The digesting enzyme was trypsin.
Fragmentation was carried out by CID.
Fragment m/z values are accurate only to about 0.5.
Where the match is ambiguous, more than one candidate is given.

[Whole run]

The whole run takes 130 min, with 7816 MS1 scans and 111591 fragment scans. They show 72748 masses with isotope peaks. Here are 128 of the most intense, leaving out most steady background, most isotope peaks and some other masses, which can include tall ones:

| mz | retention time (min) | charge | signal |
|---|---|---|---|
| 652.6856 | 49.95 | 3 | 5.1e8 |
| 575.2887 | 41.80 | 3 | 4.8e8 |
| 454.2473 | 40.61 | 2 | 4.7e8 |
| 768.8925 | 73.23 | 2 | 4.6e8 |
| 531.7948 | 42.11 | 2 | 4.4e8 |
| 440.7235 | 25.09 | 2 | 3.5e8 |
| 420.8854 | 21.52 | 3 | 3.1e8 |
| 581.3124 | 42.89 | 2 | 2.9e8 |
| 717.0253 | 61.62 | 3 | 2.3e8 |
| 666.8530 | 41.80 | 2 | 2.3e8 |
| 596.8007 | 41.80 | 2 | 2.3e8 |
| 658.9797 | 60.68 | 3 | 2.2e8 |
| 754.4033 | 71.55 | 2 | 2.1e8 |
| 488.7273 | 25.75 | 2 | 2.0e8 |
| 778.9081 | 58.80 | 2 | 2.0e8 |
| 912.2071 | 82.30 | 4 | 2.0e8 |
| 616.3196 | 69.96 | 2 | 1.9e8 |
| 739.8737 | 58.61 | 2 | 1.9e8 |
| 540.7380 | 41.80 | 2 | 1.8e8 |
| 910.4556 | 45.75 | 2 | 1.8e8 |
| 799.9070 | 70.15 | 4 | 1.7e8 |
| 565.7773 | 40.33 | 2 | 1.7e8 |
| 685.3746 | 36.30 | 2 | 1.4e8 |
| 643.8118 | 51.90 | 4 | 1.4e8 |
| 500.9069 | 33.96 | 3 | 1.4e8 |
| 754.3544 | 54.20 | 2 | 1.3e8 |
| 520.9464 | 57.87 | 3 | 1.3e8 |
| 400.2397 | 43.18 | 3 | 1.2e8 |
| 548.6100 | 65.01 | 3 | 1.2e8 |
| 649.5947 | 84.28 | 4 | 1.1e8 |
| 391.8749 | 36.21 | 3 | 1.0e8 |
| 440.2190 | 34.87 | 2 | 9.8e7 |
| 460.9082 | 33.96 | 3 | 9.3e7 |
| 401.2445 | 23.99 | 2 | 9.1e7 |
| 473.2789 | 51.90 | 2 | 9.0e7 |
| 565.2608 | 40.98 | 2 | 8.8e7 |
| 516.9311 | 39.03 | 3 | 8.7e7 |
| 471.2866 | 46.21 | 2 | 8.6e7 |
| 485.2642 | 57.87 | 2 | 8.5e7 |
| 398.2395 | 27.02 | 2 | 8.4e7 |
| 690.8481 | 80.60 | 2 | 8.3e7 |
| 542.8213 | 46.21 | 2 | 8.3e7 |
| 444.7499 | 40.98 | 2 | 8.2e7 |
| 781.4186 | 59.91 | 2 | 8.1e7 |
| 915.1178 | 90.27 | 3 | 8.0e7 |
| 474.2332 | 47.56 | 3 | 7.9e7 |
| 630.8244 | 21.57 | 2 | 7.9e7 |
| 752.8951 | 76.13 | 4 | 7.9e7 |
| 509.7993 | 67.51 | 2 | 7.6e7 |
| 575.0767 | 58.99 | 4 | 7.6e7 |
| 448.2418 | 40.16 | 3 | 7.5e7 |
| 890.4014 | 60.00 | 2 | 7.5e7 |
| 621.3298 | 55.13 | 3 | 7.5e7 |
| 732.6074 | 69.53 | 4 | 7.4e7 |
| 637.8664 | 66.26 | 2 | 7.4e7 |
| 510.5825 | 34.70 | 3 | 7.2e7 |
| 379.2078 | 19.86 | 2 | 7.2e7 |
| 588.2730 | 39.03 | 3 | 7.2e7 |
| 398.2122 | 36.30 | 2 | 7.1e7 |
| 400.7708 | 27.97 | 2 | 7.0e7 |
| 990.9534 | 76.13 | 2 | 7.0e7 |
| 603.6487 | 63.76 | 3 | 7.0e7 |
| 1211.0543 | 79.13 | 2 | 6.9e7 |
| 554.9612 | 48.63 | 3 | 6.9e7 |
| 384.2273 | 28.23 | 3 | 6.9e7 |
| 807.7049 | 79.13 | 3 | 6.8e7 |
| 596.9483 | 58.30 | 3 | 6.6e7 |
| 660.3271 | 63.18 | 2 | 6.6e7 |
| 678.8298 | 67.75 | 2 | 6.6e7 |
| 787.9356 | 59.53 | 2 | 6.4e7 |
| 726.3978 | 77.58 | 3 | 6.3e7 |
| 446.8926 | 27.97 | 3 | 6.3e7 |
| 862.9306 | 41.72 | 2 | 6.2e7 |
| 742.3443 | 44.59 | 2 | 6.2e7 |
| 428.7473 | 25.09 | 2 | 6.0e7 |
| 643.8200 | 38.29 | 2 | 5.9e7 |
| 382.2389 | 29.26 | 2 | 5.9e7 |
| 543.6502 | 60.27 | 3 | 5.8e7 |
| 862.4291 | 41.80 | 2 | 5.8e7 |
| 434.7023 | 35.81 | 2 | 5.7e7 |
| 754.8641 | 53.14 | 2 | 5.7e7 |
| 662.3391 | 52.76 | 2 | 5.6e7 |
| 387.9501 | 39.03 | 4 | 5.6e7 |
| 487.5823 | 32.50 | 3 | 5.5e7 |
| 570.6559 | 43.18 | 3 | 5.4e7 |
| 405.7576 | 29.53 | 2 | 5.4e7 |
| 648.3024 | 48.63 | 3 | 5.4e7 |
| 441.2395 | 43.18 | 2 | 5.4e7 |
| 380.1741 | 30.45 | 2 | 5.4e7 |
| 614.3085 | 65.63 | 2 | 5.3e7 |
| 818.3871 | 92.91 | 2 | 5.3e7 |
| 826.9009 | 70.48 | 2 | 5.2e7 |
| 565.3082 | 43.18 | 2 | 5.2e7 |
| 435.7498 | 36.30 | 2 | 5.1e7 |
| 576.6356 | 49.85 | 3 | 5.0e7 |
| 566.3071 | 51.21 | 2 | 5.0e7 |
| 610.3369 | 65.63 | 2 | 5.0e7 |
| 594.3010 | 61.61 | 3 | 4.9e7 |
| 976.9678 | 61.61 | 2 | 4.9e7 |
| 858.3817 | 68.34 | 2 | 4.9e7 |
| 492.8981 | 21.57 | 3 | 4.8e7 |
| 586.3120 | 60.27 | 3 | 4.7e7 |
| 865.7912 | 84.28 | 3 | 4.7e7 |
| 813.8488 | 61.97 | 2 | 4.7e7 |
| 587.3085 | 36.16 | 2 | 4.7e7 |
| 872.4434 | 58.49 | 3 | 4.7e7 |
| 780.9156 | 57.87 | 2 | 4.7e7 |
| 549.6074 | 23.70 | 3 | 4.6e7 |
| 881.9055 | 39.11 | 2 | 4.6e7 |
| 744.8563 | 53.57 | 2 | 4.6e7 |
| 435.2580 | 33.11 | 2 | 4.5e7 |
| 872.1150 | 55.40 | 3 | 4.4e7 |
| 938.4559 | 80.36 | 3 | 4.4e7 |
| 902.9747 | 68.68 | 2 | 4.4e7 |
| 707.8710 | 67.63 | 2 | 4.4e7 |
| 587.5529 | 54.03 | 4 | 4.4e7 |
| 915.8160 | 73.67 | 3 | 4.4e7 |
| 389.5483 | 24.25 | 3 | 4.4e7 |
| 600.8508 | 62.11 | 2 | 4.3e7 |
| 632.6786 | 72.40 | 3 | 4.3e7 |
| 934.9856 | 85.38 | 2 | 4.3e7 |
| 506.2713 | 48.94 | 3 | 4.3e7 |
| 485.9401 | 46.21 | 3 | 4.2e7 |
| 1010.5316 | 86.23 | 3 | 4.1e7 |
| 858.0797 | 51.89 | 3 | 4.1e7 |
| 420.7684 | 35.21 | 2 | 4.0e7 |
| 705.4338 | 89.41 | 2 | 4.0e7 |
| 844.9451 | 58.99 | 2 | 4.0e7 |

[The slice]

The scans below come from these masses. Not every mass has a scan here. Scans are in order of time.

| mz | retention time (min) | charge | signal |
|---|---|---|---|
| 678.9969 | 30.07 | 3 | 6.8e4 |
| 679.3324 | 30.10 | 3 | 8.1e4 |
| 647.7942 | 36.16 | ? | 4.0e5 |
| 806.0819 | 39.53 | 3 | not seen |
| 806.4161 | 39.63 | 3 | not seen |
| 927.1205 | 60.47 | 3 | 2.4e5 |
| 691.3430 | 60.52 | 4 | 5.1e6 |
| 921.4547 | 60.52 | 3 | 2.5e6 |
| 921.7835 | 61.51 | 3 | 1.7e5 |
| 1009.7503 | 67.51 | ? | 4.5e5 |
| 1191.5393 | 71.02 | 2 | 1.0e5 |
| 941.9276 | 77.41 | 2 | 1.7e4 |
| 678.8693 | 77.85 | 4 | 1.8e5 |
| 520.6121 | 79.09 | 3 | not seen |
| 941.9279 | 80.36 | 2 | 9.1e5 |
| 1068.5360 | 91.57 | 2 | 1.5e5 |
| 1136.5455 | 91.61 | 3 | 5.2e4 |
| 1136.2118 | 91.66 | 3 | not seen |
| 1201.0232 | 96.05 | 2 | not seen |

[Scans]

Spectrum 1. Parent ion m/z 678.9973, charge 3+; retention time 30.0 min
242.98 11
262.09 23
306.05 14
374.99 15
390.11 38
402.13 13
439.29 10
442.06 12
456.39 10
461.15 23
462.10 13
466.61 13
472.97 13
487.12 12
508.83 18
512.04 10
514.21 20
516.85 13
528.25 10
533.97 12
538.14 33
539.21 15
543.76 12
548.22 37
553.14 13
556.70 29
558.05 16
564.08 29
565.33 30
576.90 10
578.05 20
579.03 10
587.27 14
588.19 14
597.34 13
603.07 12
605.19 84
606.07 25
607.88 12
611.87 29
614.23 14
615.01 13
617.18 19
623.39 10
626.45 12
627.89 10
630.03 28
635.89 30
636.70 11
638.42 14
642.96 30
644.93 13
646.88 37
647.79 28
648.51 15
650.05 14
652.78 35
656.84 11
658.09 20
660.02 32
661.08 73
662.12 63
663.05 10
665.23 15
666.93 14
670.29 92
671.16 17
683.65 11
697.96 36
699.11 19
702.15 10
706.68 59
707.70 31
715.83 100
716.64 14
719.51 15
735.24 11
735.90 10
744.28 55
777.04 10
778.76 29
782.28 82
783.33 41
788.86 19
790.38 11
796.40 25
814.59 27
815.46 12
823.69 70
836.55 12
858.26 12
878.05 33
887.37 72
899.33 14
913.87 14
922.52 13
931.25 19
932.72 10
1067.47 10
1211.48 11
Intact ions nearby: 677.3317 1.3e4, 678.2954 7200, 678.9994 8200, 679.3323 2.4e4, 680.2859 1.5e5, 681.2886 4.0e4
ID: RAGNSLAASTAEETAGSAQSR
Reliability: 98%
Ions assigned:
715.83 b15++
670.29 b7
605.19 y6
887.37 b19++
823.69 b18++
744.28 b16++
390.11 y3
548.22 y5
565.33 b12++
630.03 b13++
606.07 y6 M+1
461.15 y4
262.09 y2
671.16 b7 M+1
587.27 y6-H2O

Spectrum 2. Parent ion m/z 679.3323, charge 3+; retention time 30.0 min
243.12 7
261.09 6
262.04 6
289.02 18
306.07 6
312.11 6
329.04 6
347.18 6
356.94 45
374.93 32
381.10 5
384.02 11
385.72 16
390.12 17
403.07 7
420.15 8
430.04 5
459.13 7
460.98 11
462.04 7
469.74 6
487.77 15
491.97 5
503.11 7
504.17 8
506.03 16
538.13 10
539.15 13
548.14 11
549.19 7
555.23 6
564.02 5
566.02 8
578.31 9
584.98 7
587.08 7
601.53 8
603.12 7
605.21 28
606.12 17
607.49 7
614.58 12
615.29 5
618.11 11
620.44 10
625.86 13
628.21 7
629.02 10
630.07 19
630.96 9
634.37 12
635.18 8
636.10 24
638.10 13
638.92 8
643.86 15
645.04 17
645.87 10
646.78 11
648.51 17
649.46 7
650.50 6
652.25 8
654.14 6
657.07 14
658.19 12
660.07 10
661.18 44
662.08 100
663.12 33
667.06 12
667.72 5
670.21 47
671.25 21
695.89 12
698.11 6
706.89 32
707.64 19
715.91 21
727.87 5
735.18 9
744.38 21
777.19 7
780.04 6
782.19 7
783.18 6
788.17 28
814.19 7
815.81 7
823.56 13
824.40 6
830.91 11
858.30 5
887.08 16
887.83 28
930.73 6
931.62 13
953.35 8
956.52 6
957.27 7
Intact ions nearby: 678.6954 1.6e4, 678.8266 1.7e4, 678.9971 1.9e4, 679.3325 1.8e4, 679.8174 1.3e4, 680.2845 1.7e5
ID: RAGNSLAASTAEETAGSAQSR picked at isotope +1
Reliability: 90%
Ions assigned:
670.21 b7
706.89 b15-H2O++
605.21 y6
671.25 b7 M+1
715.91 b15++
744.38 b16++
630.07 b13++
390.12 y3
823.56 b18++
548.14 y5
460.98 y4
652.25 b7-H2O
777.19 y8
381.10 b4-H2O

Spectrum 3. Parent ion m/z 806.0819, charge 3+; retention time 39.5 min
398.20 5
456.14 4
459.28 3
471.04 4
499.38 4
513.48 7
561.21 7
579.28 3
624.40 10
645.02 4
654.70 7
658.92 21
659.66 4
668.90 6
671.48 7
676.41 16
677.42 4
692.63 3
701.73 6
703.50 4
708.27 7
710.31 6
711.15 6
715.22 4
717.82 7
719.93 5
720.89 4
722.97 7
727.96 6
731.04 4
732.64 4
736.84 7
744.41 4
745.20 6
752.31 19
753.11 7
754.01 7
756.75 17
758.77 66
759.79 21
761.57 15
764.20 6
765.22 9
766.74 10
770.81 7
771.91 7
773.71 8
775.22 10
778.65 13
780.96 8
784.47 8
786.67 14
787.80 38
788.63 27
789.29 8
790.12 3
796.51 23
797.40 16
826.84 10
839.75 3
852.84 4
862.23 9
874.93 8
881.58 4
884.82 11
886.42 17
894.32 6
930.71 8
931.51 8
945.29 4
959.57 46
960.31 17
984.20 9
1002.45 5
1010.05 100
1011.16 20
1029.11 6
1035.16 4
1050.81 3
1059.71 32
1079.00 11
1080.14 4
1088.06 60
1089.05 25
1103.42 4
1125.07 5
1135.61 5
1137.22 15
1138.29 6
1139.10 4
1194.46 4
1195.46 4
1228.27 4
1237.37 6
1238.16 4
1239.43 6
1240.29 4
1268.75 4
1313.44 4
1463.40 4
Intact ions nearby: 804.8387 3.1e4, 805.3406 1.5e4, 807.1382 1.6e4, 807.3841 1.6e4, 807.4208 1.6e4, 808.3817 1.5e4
ID: AAVGVTGNDITTPPNKEPPPSPEK
Reliability: 90%
Ions assigned:
1010.05 y19++
758.77 y22+++
1088.06 y21++
959.57 y18++
1059.71 y20++
658.92 y12++
1079.00 y21-H2O++
930.71 b19++
1135.61 b23++
398.20 b5
499.38 b6

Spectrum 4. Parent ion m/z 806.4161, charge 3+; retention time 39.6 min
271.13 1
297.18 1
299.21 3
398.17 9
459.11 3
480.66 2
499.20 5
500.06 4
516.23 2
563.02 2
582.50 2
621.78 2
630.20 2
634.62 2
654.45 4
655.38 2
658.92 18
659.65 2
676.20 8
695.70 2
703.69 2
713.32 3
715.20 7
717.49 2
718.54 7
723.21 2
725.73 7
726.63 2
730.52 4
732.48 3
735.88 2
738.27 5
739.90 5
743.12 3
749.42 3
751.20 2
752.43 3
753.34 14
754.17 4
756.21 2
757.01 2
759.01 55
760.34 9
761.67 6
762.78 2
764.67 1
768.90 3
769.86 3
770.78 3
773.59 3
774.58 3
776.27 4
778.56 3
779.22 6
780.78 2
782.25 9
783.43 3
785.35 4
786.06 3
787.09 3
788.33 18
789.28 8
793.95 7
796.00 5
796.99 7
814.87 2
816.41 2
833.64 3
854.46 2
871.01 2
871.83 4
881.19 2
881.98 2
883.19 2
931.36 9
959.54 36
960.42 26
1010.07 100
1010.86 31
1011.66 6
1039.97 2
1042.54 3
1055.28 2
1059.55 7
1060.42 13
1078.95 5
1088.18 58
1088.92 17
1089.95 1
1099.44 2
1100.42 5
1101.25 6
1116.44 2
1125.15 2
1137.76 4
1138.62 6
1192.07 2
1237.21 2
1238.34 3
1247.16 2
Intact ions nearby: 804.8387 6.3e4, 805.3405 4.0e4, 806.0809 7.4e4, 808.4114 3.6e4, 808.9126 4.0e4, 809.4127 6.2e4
ID: AAVGVTGNDITTPPNKEPPPSPEK picked at isotope +1
Reliability: 90%
Ions assigned:
1010.07 y19++
1088.18 y21++
759.01 y22+++
959.54 y18++
658.92 y12++
398.17 b5
931.36 y17++
1059.55 y20++
499.20 b6
1100.42 b12
1137.76 y22++
785.35 b9
654.45 y6
768.90 b16++
299.21 b4
881.98 b18++
655.38 y6 M+1

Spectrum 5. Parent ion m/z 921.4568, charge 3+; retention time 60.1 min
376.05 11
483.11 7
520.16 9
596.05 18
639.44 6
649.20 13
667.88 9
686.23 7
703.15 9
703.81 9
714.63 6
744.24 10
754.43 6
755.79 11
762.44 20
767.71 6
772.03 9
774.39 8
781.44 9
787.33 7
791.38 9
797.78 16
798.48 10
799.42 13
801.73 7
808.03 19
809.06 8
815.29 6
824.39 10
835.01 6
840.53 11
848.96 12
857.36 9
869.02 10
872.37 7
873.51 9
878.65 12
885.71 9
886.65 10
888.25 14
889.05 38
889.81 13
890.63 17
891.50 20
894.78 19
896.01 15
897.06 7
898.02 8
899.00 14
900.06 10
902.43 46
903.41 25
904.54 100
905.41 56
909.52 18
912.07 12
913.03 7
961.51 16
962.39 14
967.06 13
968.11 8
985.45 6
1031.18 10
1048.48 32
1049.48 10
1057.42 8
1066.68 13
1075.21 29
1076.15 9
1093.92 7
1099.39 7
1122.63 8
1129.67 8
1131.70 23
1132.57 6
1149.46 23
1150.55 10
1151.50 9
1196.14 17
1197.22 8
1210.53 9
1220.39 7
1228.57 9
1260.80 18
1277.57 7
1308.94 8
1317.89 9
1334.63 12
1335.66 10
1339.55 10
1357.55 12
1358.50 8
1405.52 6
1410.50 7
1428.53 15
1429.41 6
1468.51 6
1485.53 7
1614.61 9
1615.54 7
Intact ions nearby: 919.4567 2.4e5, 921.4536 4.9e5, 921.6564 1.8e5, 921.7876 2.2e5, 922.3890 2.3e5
ID: ELEEISERLEEAGGATSAQIEMNKK
Reliability: 99%
Ions assigned:
889.05 y17++
1048.48 y9
1075.21 y20++
1149.46 y10
1131.70 y21++
762.44 y6
1260.80 y23++
1196.14 y22++
890.63 y7
961.51 y8
1428.53 b12
649.20 y5
967.06 y18++
878.65 y24+++
1357.55 b11
848.96 b16-H2O++
1334.63 y13
1339.55 b11-H2O
1049.48 y9 M+1
1335.66 y13 M+1
1150.55 y10 M+1
520.16 y4
1210.53 b10-H2O
703.81 y14++
772.03 b14++
1228.57 b10
667.88 y13++
1358.50 b11 M+1
1057.42 b20++
1485.53 b13
483.11 b4-H2O
1277.57 y12
1099.39 b9
1429.41 b12 M+1
639.44 y12++
1405.52 y14
767.71 y15++

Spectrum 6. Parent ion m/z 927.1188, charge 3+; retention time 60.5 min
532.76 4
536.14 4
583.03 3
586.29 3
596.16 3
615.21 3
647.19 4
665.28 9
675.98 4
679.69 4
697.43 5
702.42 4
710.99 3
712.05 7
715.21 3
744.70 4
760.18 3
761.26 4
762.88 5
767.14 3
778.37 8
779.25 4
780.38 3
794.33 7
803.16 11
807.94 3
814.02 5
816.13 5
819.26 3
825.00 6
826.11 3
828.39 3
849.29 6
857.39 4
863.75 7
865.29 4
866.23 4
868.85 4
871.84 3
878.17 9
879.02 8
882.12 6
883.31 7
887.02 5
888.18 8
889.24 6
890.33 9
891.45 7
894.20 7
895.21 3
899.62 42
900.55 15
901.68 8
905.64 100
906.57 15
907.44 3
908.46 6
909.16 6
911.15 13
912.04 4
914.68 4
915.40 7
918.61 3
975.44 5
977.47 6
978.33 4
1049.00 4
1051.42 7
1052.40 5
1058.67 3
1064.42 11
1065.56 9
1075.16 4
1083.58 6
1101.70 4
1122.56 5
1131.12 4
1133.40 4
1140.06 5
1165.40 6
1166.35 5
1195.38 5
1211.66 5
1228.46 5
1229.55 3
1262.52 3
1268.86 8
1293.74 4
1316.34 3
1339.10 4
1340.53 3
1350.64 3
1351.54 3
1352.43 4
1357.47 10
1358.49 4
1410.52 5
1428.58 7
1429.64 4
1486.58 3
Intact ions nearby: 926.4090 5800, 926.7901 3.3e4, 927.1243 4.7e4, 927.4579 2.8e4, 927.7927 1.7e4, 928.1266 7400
ID: ELEEISER[Deamidated]LEEAGGATSAQIEM[Oxidation]NKK
Reliability: 40%
Alternatives: ELEEISERLEEAGGATSAQIEM[Oxidation]NKK picked at isotope +1, probability 5%
The extra dalton could be deamidation or an isotope peak.
Ions assigned for the first candidate:
1064.42 y9
1065.56 y9 M+1
665.28 y5
1268.86 y23++
778.37 y6
977.47 y8
1293.74 y12
779.25 y6 M+1
1351.54 y13 M+1
1486.58 b13
1350.64 y13

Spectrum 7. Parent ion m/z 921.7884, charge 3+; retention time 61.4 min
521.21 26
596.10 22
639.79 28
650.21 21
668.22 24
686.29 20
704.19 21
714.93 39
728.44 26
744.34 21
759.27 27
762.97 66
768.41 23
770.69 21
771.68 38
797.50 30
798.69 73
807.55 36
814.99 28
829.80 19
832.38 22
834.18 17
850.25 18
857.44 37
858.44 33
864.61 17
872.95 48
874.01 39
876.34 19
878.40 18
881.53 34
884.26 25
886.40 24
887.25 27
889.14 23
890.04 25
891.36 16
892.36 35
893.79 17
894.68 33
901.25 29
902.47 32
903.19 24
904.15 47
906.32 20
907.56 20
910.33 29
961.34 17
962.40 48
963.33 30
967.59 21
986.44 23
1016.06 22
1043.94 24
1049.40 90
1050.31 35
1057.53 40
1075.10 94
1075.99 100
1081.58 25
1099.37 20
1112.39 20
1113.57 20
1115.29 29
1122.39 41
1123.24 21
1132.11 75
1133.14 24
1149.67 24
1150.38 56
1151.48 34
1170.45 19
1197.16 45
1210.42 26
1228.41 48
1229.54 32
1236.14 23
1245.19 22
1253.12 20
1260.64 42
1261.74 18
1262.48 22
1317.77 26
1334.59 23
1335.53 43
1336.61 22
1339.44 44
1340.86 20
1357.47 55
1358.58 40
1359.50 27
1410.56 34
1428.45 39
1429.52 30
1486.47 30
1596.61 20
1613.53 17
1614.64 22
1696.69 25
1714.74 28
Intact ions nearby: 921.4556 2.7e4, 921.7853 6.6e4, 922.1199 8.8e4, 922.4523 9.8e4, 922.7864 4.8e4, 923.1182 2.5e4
Against scan 5, this peptide measures about 0.99 Da heavier. Shared peaks include that scan's b11, b12, b14++, b20++, y12++, y13++, y14++ and y21++.
ID: ELEEISERLEEAGGATSAQIEMN[Deamidated]KK
Reliability: 85%
Ions assigned:
1075.99 y20++
1049.40 y9
1132.11 y21++
1150.38 y10
1357.47 b11
962.40 y8
1228.41 b10
1339.44 b11-H2O
1335.53 y13
1122.39 b21++
1057.53 b20++
1358.58 b11 M+1
714.93 b12++
1428.45 b12
771.68 b14++
807.55 b15++
892.36 b17-H2O++
1050.31 y9 M+1
1151.48 y10 M+1
1229.54 b10 M+1
1429.52 b12 M+1
963.33 y8 M+1
901.25 b17++
1714.74 b16
639.79 y12++
1317.77 y24++
521.21 y4
1210.42 b10-H2O
668.22 y13++
768.41 y15++
986.44 b8
1336.61 y13 M+1
596.10 b5-H2O
1245.19 b23++
704.19 y14++
650.21 y5
967.59 y18++
1099.37 b9
1613.53 b15
891.36 y7

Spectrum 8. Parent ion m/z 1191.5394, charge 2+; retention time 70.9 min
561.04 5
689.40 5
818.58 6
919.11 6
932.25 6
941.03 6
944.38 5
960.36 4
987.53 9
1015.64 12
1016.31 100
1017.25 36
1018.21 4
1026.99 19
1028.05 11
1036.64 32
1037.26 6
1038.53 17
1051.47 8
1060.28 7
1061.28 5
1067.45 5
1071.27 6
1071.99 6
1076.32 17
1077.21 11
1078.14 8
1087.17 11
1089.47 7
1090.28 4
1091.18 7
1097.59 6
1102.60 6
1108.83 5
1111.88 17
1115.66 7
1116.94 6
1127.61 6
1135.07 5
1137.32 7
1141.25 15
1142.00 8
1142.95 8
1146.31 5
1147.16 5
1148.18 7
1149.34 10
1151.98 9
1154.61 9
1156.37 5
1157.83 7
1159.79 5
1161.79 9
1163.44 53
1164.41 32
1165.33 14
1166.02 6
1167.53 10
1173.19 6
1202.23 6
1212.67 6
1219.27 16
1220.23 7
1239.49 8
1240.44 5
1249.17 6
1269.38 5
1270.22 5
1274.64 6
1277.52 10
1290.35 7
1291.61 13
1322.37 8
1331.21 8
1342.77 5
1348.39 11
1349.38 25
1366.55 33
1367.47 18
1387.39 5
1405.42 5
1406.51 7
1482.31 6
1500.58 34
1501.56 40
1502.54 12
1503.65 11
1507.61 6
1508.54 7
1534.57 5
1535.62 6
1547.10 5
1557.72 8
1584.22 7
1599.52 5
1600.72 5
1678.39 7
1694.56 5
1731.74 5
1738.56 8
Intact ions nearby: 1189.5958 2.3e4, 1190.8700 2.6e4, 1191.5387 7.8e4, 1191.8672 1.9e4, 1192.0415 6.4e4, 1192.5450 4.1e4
ID: VDSDNLCTEEIFPTEGAGTDLR
Reliability: 90%
Ions assigned:
1016.31 y10
1163.44 y11
1017.25 y10 M+1
1366.55 b12
1164.41 y11 M+1
1349.38 b12-NH3
1367.47 b12 M+1
1219.27 b11
1348.39 b12-H2O
1738.56 y16
1220.23 b11 M+1
561.04 y5
1534.57 y14
689.40 y7
960.36 b9-NH3

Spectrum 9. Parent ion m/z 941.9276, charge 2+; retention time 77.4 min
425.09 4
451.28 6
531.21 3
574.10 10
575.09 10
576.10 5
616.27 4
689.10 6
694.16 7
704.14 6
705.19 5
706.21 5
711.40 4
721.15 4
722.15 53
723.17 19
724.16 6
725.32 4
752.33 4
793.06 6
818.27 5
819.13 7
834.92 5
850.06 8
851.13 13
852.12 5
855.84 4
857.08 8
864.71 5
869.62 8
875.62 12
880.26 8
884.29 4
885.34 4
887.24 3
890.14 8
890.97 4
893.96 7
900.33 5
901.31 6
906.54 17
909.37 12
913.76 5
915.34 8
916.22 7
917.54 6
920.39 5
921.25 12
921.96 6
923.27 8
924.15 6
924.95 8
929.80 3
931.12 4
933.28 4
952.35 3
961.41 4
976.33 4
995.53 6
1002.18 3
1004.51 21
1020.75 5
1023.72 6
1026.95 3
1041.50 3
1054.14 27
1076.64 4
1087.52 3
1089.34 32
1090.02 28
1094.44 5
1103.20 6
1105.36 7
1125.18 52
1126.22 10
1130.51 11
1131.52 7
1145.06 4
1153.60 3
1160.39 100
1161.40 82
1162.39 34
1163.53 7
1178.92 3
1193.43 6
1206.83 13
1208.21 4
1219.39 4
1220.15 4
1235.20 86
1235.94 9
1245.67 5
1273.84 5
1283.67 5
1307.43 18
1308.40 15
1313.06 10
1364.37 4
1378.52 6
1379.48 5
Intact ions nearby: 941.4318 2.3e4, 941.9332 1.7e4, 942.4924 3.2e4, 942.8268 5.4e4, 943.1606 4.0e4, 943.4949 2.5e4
ID: N[Deamidated]MWAAFPPDVGGNVDYK picked at isotope +1
Reliability: 90%
Ions assigned:
1160.39 y11
1161.40 y11 M+1
722.15 b6
723.17 b6 M+1
1307.43 y12
1308.40 y12 M+1
1130.51 b10
575.09 b5
819.13 b7
694.16 a6
1131.52 b10 M+1
704.14 b6-H2O
1378.52 y13
1379.48 y13 M+1
752.33 y7
425.09 y3

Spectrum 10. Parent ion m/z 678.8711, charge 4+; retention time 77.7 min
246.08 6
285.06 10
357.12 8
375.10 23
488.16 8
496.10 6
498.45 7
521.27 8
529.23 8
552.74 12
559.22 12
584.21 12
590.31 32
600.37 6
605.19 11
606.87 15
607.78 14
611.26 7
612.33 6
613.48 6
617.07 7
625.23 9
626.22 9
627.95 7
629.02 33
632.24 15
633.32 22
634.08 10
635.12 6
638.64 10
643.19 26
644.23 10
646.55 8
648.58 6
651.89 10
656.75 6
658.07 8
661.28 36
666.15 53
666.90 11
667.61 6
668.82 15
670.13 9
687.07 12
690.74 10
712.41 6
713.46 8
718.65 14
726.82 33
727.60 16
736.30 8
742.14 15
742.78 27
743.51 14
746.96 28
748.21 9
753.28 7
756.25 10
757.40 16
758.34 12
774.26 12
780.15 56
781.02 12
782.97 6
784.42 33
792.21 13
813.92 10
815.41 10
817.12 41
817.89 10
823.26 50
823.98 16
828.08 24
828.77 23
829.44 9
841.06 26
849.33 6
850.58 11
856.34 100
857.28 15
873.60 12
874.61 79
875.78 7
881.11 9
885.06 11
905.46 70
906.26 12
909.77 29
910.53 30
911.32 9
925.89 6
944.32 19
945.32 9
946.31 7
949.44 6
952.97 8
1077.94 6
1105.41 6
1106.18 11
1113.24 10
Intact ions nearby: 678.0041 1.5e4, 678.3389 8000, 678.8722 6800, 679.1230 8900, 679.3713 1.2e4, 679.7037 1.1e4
ID: KSPTGPLDRDALLQYLEQQALEVK
Reliability: 99%
Ions assigned:
856.34 b23+++
780.15 b21+++
823.26 b22+++ or y14++
590.31 b16+++
746.96 b14++
375.10 y3
828.77 b15++
944.32 y8
559.22 y5
885.06 b16++
815.41 y7
881.11 y15++
945.32 y8 M+1
488.16 y4
357.12 y3-H2O
246.08 y2
949.44 b17++

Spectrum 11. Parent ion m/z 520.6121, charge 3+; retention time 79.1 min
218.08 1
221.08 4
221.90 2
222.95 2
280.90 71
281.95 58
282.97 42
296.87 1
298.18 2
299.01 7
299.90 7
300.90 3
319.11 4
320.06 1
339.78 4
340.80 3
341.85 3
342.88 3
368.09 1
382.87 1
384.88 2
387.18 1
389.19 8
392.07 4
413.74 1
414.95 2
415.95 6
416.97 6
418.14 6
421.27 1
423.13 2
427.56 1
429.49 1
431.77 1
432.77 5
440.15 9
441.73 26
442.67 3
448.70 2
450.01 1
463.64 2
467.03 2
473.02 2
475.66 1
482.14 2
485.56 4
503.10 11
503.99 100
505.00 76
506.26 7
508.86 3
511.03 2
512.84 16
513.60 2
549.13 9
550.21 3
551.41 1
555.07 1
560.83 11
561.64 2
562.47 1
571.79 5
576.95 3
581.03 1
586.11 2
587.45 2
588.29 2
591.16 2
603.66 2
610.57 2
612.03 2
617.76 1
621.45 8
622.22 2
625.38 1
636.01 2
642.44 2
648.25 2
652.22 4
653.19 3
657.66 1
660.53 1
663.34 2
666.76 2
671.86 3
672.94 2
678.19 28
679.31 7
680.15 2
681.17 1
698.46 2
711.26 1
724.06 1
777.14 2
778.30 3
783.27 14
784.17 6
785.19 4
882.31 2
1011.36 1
ID: INIVPDMVEMVTAK
Reliability: 99%
Ions assigned:
678.19 y6
441.73 b8++
783.27 b7
503.10 y9-H2O++
560.83 y10++
440.15 b4
549.13 y5
389.19 y7++
679.31 y6 M+1
506.26 b9++
784.17 b7 M+1
571.79 b10++
652.22 b6
392.07 b7++
319.11 y3
550.21 y5 M+1
671.86 b12++
666.76 y12++
423.13 b4-NH3

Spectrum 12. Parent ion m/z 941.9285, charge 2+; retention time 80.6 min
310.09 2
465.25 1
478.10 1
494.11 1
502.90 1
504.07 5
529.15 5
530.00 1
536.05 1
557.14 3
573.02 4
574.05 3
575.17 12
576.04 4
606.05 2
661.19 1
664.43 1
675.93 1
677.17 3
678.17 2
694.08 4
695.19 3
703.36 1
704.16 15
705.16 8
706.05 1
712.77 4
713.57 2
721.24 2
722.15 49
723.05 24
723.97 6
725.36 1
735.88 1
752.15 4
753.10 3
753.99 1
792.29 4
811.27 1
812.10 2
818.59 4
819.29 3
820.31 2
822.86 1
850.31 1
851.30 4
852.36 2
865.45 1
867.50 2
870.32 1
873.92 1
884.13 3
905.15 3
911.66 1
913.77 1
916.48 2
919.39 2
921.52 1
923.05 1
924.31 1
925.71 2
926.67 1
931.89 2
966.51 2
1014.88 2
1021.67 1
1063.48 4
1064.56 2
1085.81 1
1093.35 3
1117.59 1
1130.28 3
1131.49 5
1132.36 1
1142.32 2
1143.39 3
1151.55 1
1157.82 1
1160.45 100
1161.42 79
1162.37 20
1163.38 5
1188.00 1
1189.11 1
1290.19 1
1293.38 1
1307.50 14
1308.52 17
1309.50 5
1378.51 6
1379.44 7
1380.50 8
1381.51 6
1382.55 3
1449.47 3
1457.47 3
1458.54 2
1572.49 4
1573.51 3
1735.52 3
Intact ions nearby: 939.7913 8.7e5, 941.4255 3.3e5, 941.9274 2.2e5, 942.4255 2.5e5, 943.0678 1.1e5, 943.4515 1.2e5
ID: N[Deamidated]MWAAFPPDVGGNVDYK picked at isotope +1
Reliability: 90%
Ions assigned:
1160.45 y11
1161.42 y11 M+1
722.15 b6
723.05 b6 M+1
704.16 b6-H2O
1307.50 y12
575.17 b5
1379.44 y13 M+1
1378.51 y13
504.07 b4
851.30 y8
1063.48 y10
576.04 b5 M+1
752.15 y7
1572.49 b15
557.14 b5-H2O
677.17 y6-H2O
1130.28 b10
819.29 b7
695.19 y6
753.10 y7 M+1
1457.47 b14
1735.52 b16
1143.39 y11-NH3
1449.47 y14
1573.51 b15 M+1
1458.54 b14 M+1
1064.56 y10 M+1
852.36 y8 M+1
820.31 b7 M+1

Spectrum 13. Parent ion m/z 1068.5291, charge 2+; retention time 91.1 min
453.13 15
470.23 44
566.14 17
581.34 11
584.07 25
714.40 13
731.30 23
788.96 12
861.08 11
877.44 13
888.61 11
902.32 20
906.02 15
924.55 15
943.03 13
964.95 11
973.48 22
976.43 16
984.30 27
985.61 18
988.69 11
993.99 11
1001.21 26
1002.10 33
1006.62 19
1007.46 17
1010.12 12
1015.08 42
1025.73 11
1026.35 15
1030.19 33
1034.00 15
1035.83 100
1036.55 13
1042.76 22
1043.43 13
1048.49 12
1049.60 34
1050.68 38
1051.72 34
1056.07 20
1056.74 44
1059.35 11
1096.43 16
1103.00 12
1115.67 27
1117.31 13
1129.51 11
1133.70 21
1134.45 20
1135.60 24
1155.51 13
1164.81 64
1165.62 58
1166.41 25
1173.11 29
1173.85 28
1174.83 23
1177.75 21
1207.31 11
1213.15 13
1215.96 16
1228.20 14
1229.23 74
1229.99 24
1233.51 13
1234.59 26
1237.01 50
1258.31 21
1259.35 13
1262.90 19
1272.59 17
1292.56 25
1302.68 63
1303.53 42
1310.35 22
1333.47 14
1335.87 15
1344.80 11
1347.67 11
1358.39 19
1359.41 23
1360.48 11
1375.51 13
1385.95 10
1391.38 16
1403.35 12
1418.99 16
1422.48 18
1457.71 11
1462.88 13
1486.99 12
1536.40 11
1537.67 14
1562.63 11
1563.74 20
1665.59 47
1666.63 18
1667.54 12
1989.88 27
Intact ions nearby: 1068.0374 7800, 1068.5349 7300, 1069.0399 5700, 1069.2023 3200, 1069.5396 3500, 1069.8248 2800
ID: NVDMLSELVQEYDEPILK picked at isotope +1
Reliability: 55%
Alternatives: NVDMLSELVQ[Deamidated]EYDEPILK, probability 30%
The extra dalton could be deamidation or an isotope peak.
Ions assigned for the first candidate:
1665.59 b14
470.23 y4
1002.10 y17-H2O++
984.30 b9-NH3
1001.21 b9
1258.31 b11
902.32 b8
1134.45 y9
1006.62 y8
1666.63 b14 M+1
453.13 y4-NH3
877.44 y7
1259.35 b11 M+1
714.40 y6
1233.51 y10
1536.40 b13
1562.63 y13
581.34 y5-H2O
1129.51 b10

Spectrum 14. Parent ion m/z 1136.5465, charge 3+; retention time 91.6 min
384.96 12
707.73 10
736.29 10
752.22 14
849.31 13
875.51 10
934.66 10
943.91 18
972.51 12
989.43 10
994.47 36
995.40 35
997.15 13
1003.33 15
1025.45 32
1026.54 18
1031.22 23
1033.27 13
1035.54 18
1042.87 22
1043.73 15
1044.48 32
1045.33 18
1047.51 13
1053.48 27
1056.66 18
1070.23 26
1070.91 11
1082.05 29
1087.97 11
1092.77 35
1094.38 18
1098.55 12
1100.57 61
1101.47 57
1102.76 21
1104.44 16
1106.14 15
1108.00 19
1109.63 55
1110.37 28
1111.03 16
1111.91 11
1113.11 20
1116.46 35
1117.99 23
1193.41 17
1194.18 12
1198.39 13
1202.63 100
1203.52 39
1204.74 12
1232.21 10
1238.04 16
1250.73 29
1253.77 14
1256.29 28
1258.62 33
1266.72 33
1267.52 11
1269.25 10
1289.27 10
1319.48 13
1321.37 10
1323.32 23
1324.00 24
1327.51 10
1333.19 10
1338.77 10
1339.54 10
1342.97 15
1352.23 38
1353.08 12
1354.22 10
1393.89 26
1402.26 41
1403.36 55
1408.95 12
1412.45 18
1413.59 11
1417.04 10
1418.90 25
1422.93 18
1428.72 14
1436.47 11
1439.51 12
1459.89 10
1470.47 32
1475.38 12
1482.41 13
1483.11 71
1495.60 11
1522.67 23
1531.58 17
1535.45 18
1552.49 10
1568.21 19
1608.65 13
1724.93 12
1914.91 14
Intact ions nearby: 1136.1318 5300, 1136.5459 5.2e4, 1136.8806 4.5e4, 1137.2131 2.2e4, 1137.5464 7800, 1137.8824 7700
ID: LSDQC[Carbamidomethyl]TGLQGFLVFHSFGGGTGSGFTSLLMER picked at isotope +1
Reliability: 25%
Alternatives: LSDQC[Carbamidomethyl]TGLQ[Deamidated]GFLVFHSFGGGTGSGFTSLLMER, probability 10%
Ions assigned for the first candidate:
1202.63 y23++
1100.57 y21++
1402.26 y27++
994.47 y19++
1266.72 y24++
1044.48 y20++
1053.48 y9
1323.32 y25++
1003.33 b9
1482.41 y28++
849.31 y7
875.51 b8
1552.49 b30++

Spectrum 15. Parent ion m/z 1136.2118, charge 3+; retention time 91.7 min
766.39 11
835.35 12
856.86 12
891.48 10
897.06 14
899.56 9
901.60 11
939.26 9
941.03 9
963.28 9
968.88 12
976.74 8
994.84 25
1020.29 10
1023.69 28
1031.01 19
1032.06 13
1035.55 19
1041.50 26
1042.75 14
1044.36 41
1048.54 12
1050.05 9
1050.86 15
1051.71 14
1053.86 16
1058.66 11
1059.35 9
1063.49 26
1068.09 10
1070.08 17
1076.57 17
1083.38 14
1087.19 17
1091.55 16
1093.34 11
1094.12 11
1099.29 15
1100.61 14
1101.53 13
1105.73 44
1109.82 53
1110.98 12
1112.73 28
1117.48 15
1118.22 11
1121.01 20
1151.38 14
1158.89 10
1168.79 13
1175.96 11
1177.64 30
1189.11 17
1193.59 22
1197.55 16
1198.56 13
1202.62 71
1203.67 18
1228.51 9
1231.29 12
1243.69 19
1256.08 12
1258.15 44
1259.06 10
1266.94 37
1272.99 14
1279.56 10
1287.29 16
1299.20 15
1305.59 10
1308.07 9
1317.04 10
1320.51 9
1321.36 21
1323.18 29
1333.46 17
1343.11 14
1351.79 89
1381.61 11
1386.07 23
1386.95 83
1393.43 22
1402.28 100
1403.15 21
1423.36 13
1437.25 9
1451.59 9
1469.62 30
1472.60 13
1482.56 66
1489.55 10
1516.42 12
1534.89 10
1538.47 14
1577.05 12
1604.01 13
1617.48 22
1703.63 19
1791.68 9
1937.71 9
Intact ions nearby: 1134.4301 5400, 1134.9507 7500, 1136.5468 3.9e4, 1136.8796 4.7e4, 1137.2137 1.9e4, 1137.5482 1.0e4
ID: LSDQC[Carbamidomethyl]TGLQGFLVFHSFGGGTGSGFTSLLMER
Reliability: 90%
Ions assigned:
1402.28 y27++
1351.79 y26++
1202.62 y23++
1482.56 y28++
1105.73 b21++
1044.36 y20++
1266.94 y24++
1469.62 y15
1177.64 b23++
1323.18 y25++
1703.63 y17 or b15
1197.55 y11
1100.61 y21++
1198.56 y11 M+1
1604.01 y30++
1279.56 b25++
1320.51 b12

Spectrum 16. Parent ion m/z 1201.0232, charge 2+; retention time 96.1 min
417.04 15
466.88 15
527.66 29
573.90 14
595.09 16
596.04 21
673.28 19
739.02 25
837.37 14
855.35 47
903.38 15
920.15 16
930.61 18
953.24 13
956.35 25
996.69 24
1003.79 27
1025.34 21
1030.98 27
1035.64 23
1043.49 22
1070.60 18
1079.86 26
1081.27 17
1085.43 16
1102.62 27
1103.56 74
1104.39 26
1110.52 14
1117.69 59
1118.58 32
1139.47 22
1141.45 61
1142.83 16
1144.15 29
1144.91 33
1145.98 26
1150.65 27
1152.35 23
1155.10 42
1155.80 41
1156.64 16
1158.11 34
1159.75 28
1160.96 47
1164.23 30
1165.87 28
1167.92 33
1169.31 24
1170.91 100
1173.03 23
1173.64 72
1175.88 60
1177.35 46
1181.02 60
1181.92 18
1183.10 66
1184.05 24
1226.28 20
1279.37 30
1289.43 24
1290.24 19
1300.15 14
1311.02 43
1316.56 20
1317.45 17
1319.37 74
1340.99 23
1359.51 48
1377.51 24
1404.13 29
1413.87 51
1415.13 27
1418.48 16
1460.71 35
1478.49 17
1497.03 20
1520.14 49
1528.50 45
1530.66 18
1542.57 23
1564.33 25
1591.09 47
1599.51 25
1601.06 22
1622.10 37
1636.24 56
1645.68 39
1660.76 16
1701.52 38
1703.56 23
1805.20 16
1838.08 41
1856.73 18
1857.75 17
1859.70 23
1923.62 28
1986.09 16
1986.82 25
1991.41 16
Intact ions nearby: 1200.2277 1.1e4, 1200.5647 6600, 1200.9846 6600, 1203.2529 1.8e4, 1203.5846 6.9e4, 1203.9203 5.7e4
ID: VALLYLDNEEEEEEEGEGWF picked at isotope +1
Reliability: 60%
Ions assigned:
1986.82 y16-NH3
1289.43 b11
1290.24 b11 M+1
673.28 b6
1530.66 b13-NH3
595.09 y5
1418.48 b12

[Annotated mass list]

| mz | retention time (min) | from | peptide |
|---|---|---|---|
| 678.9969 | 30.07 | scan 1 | RAGNSLAASTAEETAGSAQSR |
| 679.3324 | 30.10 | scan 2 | RAGNSLAASTAEETAGSAQSR picked at isotope +1 |
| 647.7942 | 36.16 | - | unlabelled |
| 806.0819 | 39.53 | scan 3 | AAVGVTGNDITTPPNKEPPPSPEK |
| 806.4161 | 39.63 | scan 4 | AAVGVTGNDITTPPNKEPPPSPEK picked at isotope +1 |
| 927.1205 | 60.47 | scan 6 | ELEEISER[Deamidated]LEEAGGATSAQIEM[Oxidation]NKK (only a guess) |
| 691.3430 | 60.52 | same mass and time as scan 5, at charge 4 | ELEEISERLEEAGGATSAQIEMNKK |
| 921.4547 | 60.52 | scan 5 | ELEEISERLEEAGGATSAQIEMNKK |
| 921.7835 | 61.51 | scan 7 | ELEEISERLEEAGGATSAQIEMN[Deamidated]KK |
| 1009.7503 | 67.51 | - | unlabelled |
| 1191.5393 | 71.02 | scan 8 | VDSDNLCTEEIFPTEGAGTDLR |
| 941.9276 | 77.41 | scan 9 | N[Deamidated]MWAAFPPDVGGNVDYK picked at isotope +1 |
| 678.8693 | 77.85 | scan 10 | KSPTGPLDRDALLQYLEQQALEVK |
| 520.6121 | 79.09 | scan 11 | INIVPDMVEMVTAK |
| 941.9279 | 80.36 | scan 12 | N[Deamidated]MWAAFPPDVGGNVDYK picked at isotope +1 |
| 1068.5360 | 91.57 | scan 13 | NVDMLSELVQEYDEPILK picked at isotope +1 (uncertain) |
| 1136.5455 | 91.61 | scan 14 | LSDQC[Carbamidomethyl]TGLQGFLVFHSFGGGTGSGFTSLLMER picked at isotope +1 (only a guess) |
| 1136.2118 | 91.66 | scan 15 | LSDQC[Carbamidomethyl]TGLQGFLVFHSFGGGTGSGFTSLLMER |
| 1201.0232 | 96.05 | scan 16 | VALLYLDNEEEEEEEGEGWF picked at isotope +1 (uncertain) |